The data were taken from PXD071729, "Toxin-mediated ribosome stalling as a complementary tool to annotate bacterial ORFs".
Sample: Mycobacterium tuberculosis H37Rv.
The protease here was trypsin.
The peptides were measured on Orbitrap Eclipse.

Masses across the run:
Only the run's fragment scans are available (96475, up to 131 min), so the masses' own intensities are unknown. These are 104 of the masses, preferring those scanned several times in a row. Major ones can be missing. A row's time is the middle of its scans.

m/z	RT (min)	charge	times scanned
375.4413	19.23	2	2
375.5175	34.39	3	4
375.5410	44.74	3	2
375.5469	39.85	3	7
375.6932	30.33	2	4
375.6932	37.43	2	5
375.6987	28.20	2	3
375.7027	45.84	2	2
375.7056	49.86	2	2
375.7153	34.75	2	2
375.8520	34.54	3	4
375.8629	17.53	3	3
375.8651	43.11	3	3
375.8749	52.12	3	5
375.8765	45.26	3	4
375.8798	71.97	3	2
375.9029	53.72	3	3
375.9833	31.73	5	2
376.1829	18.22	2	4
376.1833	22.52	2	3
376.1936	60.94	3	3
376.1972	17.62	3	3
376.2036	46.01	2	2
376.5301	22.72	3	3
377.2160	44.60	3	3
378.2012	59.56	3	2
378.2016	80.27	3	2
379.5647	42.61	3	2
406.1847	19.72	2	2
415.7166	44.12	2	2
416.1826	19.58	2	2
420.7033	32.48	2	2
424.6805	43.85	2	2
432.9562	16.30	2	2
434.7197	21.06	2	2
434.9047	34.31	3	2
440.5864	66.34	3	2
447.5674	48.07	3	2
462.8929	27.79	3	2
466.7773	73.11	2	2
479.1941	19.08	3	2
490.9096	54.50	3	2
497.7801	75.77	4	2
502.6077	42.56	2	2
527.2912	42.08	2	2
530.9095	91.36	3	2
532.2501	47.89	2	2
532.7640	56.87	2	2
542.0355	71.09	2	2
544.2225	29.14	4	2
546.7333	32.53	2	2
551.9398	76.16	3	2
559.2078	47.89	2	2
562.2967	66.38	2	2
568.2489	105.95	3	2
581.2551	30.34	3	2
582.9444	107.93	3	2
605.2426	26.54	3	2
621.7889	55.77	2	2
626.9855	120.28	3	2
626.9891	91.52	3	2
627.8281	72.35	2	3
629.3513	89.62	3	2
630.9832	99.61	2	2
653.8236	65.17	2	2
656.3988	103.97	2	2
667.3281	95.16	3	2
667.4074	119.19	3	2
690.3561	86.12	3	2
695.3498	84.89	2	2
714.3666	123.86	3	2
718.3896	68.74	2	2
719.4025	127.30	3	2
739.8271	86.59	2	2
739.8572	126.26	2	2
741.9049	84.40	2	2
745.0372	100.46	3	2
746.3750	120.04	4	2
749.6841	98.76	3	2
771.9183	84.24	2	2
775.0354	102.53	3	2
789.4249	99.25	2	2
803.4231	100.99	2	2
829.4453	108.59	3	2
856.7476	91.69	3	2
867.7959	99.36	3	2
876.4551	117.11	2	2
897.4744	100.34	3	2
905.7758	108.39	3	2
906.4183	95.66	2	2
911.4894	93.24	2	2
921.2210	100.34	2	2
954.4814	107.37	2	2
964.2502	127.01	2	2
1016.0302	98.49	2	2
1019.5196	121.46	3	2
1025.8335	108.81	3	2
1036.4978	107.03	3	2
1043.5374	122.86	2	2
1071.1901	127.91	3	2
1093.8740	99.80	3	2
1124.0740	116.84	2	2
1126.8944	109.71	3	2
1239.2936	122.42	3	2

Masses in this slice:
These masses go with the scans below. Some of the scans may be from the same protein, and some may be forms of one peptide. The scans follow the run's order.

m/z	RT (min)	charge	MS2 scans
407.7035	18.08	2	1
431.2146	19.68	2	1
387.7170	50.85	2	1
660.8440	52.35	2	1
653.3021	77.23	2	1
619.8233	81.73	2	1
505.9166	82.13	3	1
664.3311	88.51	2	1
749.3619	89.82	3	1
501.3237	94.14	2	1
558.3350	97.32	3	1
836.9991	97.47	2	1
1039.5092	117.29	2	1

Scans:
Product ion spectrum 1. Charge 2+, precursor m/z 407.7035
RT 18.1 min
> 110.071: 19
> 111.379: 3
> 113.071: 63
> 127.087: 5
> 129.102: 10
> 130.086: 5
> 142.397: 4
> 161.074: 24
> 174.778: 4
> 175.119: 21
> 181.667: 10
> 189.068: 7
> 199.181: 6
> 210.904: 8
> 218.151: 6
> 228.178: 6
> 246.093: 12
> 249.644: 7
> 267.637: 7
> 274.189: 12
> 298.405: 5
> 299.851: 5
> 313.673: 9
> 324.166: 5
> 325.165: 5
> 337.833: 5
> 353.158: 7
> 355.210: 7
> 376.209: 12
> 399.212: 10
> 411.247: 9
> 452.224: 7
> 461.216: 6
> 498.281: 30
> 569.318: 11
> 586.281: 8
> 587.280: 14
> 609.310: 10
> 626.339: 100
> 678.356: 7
Fragment ions: 626.339: y6 | 498.281: y4 | 161.074: a2 | 175.119: y1 | 110.071: imm(H) | 246.093: b3 | 274.189: y2 | 569.318: y5 | 609.310: y6-17 | 411.247: y3 | 313.673: y6^2 | 189.068: b2 | 353.158: int(GASH) | 249.644: y4^2 | 324.166: int(SHV)
Interpretation: GMGASHVR (99%)
Protein: 3-alpha-(or 20-beta)-hydroxysteroid dehydrogenase (fabG3, P9WGT1)

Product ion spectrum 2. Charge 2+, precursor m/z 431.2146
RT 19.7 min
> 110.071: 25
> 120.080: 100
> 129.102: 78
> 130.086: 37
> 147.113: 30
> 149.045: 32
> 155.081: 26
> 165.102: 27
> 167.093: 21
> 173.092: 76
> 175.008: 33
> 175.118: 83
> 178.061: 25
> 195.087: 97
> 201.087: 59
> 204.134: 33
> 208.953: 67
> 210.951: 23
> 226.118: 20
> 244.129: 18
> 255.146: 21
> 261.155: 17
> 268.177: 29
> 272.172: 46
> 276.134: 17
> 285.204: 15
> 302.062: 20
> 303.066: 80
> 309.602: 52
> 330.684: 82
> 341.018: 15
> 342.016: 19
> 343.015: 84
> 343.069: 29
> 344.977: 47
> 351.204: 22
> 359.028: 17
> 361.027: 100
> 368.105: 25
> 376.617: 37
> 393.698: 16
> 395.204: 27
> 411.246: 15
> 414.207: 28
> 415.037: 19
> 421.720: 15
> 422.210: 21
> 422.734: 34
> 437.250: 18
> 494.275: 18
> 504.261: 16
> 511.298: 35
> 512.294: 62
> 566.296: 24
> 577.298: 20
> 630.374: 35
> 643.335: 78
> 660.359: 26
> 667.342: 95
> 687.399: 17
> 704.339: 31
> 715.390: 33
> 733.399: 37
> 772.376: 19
Fragment ions: 195.087: b2 | 667.342: y5 | 175.118: y1 | 110.071: imm(H) | 566.296: y4 | 422.210: p-18^2 | 167.093: a2 | 437.250: y3 | 393.698: y6-18^2
Interpretation: GHTEVYR (95%)
Protein: Nitrogen regulatory protein P-II (glnB, P9WN31)
Apparently also in the isolation window: KRPEFGK/2 at m/z 431.25, with 147.113: y1 | 204.134: y2 | 285.204: b2 | 351.204: y3 | 511.298: b4 | 577.298: y5 | 715.390: b6 | 733.399: y6

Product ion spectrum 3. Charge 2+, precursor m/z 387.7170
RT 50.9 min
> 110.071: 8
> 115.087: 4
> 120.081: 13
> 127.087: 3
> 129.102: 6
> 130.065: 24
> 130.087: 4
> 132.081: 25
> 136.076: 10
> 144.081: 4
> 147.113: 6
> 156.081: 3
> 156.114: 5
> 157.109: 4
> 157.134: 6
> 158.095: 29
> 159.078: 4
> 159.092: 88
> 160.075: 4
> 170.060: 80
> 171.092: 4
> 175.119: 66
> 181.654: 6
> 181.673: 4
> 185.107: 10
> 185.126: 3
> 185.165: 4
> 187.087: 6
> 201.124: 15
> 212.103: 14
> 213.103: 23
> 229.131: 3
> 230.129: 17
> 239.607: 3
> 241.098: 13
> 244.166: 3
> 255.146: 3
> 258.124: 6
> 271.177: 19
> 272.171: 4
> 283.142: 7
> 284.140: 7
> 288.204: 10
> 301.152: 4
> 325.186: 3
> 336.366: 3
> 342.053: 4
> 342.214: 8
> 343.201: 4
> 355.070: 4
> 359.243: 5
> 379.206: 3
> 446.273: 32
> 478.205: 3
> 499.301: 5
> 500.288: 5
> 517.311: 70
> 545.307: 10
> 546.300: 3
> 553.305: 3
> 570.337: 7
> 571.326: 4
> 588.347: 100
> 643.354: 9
Fragment ions: 588.347: y6 | 159.092: imm(W) | 517.311: y5 | 175.119: y1 | 446.273: y4 | 158.095: y1-17 | 271.177: y2-17 | 230.129: a2 | 288.204: y2 | 342.214: y3-17 | 570.337: y6-18 | 258.124: b2 | 359.243: y3 | 499.301: y5-18 | 500.288: y5-17 | 571.326: y6-17 | 159.078: int(AS) | 301.152: int(AASA) | 343.201: int(ASAL) | 157.109: y1-18 | 379.206: p-17^2
Interpretation: WAASALR (99%)
Protein: Sec-independent protein translocase protein TatB (tatB, P9WG99)

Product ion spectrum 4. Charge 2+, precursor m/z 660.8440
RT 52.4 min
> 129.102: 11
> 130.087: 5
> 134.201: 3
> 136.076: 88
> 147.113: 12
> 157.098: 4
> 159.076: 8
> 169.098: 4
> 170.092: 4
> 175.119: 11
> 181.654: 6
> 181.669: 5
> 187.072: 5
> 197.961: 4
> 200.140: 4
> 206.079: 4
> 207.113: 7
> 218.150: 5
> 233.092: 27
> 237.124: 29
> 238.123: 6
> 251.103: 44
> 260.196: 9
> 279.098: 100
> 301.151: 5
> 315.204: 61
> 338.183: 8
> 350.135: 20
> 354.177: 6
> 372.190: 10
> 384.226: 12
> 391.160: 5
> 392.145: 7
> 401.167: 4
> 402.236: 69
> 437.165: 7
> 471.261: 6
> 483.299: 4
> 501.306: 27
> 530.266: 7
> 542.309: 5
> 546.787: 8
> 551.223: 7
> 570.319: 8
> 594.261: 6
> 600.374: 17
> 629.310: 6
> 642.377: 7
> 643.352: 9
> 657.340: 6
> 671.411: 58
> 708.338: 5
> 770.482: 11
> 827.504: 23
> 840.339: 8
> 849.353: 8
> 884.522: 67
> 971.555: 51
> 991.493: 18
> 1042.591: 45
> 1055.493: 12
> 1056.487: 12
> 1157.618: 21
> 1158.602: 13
Fragment ions: 279.098: b2 | 136.076: imm(Y) | 402.236: y4 | 884.522: y10 | 315.204: y3 | 671.411: y7 | 971.555: y11 | 1042.591: y12 | 251.103: a2 | 501.306: y5 | 827.504: y9 | 1157.618: y13 | 350.135: b3 | 600.374: y6 | 147.113: y1 | 384.226: y4-18 | 129.102: y1-18 | 770.482: y8 | 159.076: int(AS) | 437.165: b4 | 187.072: int(DA) | 301.151: int(SGGV) | 218.150: y2 | 130.087: y1-17 | 157.098: int(GV) | 483.299: y5-18 | 200.140: y2-18 | 169.098: int(PA)
Interpretation: YDASGGVAVVSPAK (99%)
Protein: Probable succinyl-CoA:3-ketoacid coenzyme A transferase subunit A (scoA, P9WPW5)

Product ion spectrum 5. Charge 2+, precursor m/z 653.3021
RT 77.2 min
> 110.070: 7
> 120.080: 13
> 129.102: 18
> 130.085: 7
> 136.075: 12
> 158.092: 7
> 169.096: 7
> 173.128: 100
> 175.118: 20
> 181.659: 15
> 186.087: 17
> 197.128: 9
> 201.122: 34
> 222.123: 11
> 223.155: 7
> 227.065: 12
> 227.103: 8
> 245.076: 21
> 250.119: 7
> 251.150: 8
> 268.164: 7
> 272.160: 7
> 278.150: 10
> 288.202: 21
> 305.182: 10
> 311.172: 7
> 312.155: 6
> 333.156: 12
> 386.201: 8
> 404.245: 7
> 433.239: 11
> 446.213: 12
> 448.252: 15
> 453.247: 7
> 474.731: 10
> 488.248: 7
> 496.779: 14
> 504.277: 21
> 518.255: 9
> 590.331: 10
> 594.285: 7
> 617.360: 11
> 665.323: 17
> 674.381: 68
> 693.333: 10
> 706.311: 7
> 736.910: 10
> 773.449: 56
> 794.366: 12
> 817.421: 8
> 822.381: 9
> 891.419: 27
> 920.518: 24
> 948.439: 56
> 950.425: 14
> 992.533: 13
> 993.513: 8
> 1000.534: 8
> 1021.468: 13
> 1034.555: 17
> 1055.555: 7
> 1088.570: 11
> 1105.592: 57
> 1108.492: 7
Fragment ions: 948.439: y8 | 891.419: y7 | 245.076: b2 | 288.202: y2 | 175.118: y1 | 665.323: y5 | 120.080: imm(F) | 794.366: y6 | 446.213: y7^2 | 227.065: b2-18 | 518.255: y4 | 386.201: y3-17 | 158.092: y1-17 | 268.164: int(IGP)
Interpretation: EDIGPEFDDLR (99%)
Protein: Sec-independent protein translocase protein TatB (tatB, P9WG99)
Apparently also in the isolation window: TVANFVGLAQGTK/2 at m/z 653.36, with 201.122: b2 | 272.160: b3 | 305.182: y3 | 433.239: y4 | 504.277: y5 | 617.360: y6 | 674.381: y7 | 773.449: y8 | 920.518: y9 | 1034.555: y10 | 1105.592: y11

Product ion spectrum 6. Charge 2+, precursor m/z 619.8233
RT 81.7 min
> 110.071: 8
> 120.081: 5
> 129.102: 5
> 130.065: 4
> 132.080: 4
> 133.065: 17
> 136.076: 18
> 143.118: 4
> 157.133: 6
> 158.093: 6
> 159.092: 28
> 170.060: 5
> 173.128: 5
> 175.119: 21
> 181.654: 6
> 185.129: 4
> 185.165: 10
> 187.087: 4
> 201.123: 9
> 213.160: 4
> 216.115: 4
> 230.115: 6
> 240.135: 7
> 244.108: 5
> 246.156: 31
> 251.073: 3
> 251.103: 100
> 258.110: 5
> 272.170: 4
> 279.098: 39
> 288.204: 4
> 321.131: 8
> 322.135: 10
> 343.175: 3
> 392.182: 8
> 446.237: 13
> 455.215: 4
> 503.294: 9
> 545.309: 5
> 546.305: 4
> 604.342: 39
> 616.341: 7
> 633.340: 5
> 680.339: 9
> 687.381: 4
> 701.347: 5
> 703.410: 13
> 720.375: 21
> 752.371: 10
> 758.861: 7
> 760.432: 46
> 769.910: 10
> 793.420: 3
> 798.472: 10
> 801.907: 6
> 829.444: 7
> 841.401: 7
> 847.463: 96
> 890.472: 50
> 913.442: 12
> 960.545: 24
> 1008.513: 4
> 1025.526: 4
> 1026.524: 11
Fragment ions: 251.103: a2 | 847.463: y8 | 760.432: y7 | 604.342: y5 | 279.098: b2 | 960.545: y9 | 175.119: y1 | 136.076: imm(Y) | 703.410: y6 | 503.294: y4 | 201.123: int(LS) | 392.182: b3 | 158.093: y1-17 | 173.128: int(LS-28) | 288.204: y2
Interpretation: DYLSGVTSQLR (99%)
Protein: Sec-independent protein translocase protein TatB (tatB, P9WG99)
Apparently also in the isolation window: VGWNASDTHPLTFADAR/3 at m/z 619.97, with 246.156: y2 | 343.175: b3 | 680.339: y6 | 793.420: y7 | 890.472: y8

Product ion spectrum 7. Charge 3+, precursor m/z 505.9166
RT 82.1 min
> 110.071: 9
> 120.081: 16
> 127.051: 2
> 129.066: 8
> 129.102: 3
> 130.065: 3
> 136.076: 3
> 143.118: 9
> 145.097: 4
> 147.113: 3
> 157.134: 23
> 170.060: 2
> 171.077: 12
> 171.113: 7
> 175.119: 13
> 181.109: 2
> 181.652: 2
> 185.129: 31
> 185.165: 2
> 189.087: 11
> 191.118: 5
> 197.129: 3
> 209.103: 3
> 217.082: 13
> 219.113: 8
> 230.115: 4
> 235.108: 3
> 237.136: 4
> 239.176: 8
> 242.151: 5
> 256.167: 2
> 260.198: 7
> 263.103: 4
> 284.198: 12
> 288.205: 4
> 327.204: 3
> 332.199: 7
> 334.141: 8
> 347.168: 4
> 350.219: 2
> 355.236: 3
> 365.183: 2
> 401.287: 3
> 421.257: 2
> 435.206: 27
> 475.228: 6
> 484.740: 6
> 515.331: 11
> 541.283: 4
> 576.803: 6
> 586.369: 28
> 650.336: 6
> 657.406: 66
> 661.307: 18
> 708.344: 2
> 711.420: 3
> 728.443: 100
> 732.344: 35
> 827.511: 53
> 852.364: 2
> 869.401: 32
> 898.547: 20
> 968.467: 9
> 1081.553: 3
Fragment ions: 732.344: y6 | 869.401: y7 | 435.206: y7^2 | 661.307: y5 | 120.081: imm(F) | 175.119: y1 | 217.082: b2 | 189.087: a2 | 110.071: imm(H) | 968.467: y8 | 334.141: int(DFA) | 332.199: int(FAL) | 484.740: y8^2 | 576.803: y10^2 | 475.228: y4 | 650.336: y11^2 | 541.283: y9^2 | 347.168: y3 | 1081.553: y9 | 350.219: int(LVH) | 421.257: int(ALVH)
Interpretation: TDFALVHAWQGDR (99%)
Protein: Probable succinyl-CoA:3-ketoacid coenzyme A transferase subunit A (scoA, P9WPW5)
Apparently also in the isolation window: LAVAAANLLR/2 at m/z 506.32, with 185.129: b2 | 284.198: b3 | 288.205: y2 | 355.236: b4 | 401.287: y3 | 515.331: y4 | 586.369: y5 | 657.406: y6 | 728.443: y7 | 827.511: y8 | 898.547: y9

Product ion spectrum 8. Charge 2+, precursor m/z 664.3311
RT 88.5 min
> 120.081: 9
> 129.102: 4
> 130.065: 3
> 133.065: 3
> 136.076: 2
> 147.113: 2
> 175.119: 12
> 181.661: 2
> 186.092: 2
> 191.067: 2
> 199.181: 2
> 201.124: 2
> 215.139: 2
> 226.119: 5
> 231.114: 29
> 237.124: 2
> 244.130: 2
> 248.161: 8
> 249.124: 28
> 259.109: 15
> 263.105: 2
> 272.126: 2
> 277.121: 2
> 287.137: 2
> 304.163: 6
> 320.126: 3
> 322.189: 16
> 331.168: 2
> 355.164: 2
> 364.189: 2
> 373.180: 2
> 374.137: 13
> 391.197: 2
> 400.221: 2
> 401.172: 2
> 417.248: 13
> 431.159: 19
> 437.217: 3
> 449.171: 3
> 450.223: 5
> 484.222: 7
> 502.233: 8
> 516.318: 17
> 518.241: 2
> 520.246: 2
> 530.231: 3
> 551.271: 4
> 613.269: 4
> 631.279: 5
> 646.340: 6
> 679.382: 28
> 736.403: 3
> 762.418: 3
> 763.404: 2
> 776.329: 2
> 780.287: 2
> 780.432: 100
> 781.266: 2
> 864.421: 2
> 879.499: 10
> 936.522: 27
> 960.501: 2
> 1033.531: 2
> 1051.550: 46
Fragment ions: 780.432: y6 | 1051.550: y9 | 249.124: a2 | 679.382: y5 | 936.522: y8 | 431.159: b4-18 | 516.318: y4 | 259.109: b2-18 | 374.137: b3-18 | 417.248: y3 | 175.119: y1 | 879.499: y7 | 120.081: imm(F) | 304.163: y2 | 631.279: b6-18 | 449.171: b4 | 762.418: y6-18 | 530.231: b5-18 | 320.126: int(FDG) | 1033.531: y9-18 | 400.221: y3-17 | 201.124: int(VT) | 272.126: int(DGV) | 287.137: y2-17 | 277.121: b2 | 763.404: y6-17 | 364.189: int(VTY) | 263.105: int(FD) | 136.076: imm(Y)
Interpretation: EFDGVTYVLER (99%)
Protein: Probable succinyl-CoA:3-ketoacid coenzyme A transferase subunit A (scoA, P9WPW5)

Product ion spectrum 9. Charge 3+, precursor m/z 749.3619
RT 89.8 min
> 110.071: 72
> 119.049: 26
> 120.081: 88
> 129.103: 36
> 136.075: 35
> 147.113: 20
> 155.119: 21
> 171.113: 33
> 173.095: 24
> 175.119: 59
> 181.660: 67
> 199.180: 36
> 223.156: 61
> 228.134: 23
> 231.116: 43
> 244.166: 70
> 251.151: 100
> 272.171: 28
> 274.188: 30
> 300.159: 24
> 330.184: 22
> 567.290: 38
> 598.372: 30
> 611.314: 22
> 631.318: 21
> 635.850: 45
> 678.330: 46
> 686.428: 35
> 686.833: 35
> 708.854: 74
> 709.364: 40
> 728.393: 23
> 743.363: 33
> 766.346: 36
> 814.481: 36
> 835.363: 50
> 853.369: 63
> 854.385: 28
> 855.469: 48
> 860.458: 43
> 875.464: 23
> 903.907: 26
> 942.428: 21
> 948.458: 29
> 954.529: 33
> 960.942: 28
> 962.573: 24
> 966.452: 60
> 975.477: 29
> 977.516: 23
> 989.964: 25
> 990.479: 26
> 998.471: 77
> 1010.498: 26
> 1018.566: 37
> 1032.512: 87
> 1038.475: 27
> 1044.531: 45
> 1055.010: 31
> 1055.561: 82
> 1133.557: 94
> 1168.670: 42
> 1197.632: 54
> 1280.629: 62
Fragment ions: 251.151: b2 | 1133.557: y10 | 120.081: imm(F) | 1032.512: y9 | 998.471: y18^2 | 110.071: imm(H) | 244.166: y2 | 853.369: b8 | 1280.629: y11 | 223.156: a2 | 966.452: b9 | 835.363: b8-18 | 860.458: y7 | 567.290: y10^2 | 766.346: b7 | 129.103: y1-18 | 743.363: p-18^3 | 1055.010: y19^2 | 598.372: y5 | 975.477: y8 | 989.964: y18-17^2 | 942.428: b17-18^2 | 147.113: y1
Interpretation: HLLDGDDSLFTGDFDRPTPK (99%)
Protein: Sec-independent protein translocase protein TatB (tatB, P9WG99)

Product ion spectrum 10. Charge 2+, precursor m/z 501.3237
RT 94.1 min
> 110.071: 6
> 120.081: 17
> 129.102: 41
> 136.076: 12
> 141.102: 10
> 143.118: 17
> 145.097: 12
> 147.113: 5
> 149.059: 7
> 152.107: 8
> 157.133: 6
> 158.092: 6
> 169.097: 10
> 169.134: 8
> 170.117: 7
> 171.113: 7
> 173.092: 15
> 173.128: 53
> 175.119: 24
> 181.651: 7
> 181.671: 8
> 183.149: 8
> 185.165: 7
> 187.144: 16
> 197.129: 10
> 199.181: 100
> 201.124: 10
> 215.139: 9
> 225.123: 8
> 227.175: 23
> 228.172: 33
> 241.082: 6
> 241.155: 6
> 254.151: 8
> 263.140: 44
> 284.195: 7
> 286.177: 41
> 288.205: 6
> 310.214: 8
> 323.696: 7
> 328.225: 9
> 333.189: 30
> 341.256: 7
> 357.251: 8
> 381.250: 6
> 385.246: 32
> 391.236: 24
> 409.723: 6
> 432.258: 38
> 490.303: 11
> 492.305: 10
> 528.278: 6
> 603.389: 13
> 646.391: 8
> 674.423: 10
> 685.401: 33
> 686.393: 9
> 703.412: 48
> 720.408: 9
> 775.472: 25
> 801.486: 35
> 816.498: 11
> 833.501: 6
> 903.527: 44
Fragment ions: 199.181: a2 | 263.140: y2 | 286.177: int(ITA) | 385.246: int(TAIV) | 775.472: y7 | 391.236: y3 | 227.175: b2 | 120.081: imm(F) | 603.389: y5 | 490.303: y4 | 674.423: y6 | 328.225: b3 | 310.214: b3-18 | 284.195: int(AIV) | 341.256: int(IVK) | 381.250: b4-18
Interpretation: LITAIVKPF (99%)
Protein: Nitrogen regulatory protein P-II (glnB, P9WN31)

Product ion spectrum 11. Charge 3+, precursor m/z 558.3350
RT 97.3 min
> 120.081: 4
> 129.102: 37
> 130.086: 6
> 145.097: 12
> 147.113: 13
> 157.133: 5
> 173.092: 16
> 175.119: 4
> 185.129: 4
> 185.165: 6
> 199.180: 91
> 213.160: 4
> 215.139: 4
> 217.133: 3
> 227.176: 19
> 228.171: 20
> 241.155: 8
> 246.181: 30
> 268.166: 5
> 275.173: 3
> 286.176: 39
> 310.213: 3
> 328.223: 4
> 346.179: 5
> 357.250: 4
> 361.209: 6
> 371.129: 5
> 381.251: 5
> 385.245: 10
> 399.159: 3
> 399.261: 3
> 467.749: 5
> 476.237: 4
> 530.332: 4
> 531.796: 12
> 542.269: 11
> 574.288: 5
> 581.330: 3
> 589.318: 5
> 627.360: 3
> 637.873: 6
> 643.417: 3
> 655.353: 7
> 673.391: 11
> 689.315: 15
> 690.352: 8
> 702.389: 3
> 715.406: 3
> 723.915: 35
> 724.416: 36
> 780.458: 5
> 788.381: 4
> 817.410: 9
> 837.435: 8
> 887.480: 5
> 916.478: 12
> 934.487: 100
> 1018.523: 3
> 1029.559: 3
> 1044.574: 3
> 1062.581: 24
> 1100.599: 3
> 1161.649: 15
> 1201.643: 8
Compared with scan 10, the neutral mass is about 671.35 Da heavier. Recurring here: that scan's b2 and b3. Shifted by that mass: scan 10's y2 to 934.487 (y8 here), y3 to 1062.581 (y9 here), y4 to 1161.649 (y10 here).
Fragment ions: 934.487: y8 | 199.180: a2 | 286.176: int(ITA) | 129.102: y1-18 | 724.416: y13^2 M+1 | 723.915: y13^2 | 246.181: y2 | 1062.581: y9 | 228.171: y2-18 | 227.176: b2 | 173.092: int(TA) | 1161.649: y10 | 689.315: int(PFTLDD) | 147.113: y1 | 145.097: int(TA-28) | 531.796: y9^2 | 916.478: y8-18 | 673.391: y12^2 | 385.245: int(TAIV) | 837.435: y7 | 361.209: y3 | 637.873: y11^2 | 185.165: int(IV-28) | 130.086: y1-17 | 467.749: y8^2 | 574.288: int(PFTLD) | 157.133: int(AI-28) | 346.179: int(PFT) | 268.166: int(ITA-18) | 381.251: b4-18 | 780.458: y14^2 | 589.318: y5 | 185.129: int(AI) | 328.223: b3 | 476.237: y4 | 120.081: imm(F) | 215.139: int(IT) | 213.160: int(IV) | 581.330: y10^2 | 1044.574: y9-18 | 310.213: b3-18 | 715.406: y13-17^2 | 399.261: b4
Interpretation: LITAIVKPFTLDDVK (99%)
Protein: Nitrogen regulatory protein P-II (glnB, P9WN31)

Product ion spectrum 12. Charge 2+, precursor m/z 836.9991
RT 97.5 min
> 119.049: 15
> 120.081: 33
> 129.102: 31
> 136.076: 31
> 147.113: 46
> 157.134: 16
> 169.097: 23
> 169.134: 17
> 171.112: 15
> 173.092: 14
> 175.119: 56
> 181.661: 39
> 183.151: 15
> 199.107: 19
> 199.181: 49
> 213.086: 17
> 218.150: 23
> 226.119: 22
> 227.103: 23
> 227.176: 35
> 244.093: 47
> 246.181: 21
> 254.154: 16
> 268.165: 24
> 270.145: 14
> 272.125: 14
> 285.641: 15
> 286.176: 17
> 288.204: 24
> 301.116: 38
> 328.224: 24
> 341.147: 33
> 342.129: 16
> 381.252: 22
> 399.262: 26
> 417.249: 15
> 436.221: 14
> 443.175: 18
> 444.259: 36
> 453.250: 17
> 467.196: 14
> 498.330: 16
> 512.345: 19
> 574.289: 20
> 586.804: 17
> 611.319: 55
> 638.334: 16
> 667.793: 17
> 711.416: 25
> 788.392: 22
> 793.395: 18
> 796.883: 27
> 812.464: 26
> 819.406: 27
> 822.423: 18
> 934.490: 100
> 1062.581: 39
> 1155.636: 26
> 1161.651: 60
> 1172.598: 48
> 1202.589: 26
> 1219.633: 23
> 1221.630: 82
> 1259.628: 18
The same neutral mass as scan 11, at another charge and at about the same time. Recurring here: scan 11's b2, b3, b4, y1, y2, y8, y9 and y10.
Fragment ions: 934.490: y8 | 1161.651: y10 | 199.181: a2 | 147.113: y1 | 1062.581: y9 | 227.176: b2 | 120.081: imm(F) | 129.102: y1-18 | 399.262: b4 | 268.165: int(ITA-18) | 328.224: b3 | 381.252: b4-18 | 246.181: y2 | 574.289: int(PFTLD) | 512.345: b5 | 286.176: int(ITA)
Interpretation: LITAIVKPFTLDDVK (99%)
Protein: Nitrogen regulatory protein P-II (glnB, P9WN31)

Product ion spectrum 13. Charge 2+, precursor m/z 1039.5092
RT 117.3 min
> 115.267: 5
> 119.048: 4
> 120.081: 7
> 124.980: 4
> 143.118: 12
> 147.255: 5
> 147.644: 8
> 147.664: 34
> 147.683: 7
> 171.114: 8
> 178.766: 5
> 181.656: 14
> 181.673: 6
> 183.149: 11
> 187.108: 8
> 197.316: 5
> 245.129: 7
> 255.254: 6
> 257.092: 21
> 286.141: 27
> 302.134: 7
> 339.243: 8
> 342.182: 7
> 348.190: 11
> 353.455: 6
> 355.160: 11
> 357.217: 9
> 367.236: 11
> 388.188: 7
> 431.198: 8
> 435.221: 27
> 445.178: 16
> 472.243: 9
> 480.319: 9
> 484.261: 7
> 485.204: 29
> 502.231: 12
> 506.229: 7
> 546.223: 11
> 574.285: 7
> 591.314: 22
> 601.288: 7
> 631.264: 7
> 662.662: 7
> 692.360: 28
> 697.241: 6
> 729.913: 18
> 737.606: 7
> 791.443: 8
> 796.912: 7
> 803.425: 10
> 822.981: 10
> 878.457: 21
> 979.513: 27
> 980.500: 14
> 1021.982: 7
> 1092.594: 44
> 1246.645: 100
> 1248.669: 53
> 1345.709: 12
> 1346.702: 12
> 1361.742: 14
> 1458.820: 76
Fragment ions: 1246.645: y11 | 1346.702: y12 M+1 | 1345.709: y12 | 546.223: b5 | 171.114: a2 | 431.198: b4 | 120.081: imm(F)
Interpretation: TPMTDWVPEDIFQTALGR via the M+1 peak (60%)
Protein: 3-alpha-(or 20-beta)-hydroxysteroid dehydrogenase (fabG3, P9WGT1), if the peptide is right

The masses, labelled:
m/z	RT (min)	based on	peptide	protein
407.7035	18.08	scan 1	GMGASHVR	fabG3
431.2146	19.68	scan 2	GHTEVYR	glnB
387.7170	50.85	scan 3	WAASALR	tatB
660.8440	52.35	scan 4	YDASGGVAVVSPAK	scoA
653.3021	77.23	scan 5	EDIGPEFDDLR	tatB
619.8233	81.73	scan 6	DYLSGVTSQLR	tatB
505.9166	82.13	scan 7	TDFALVHAWQGDR	scoA
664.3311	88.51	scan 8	EFDGVTYVLER	scoA
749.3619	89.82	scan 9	HLLDGDDSLFTGDFDRPTPK	tatB
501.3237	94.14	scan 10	LITAIVKPF	glnB
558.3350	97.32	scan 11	LITAIVKPFTLDDVK	glnB
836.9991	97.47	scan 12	LITAIVKPFTLDDVK	glnB
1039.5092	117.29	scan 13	TPMTDWVPEDIFQTALGR via the M+1 peak (uncertain)	fabG3, if the peptide is right

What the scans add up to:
- Scans 2, 10, 11 and 12: 3 peptides of Nitrogen regulatory protein P-II (glnB, P9WN31). These scans cover residues 3-17 and 41-47 of its 112 residues.
- Scans 3, 5, 6 and 9: 4 peptides of Sec-independent protein translocase protein TatB (tatB, P9WG99). These scans cover residues 32-38, 42-63 and 84-103 of its 131 residues.
- Scans 4, 7 and 8: 3 peptides of Probable succinyl-CoA:3-ketoacid coenzyme A transferase subunit A (scoA, P9WPW5). These scans cover residues 136-149, 153-163 and 167-179 of its 248 residues.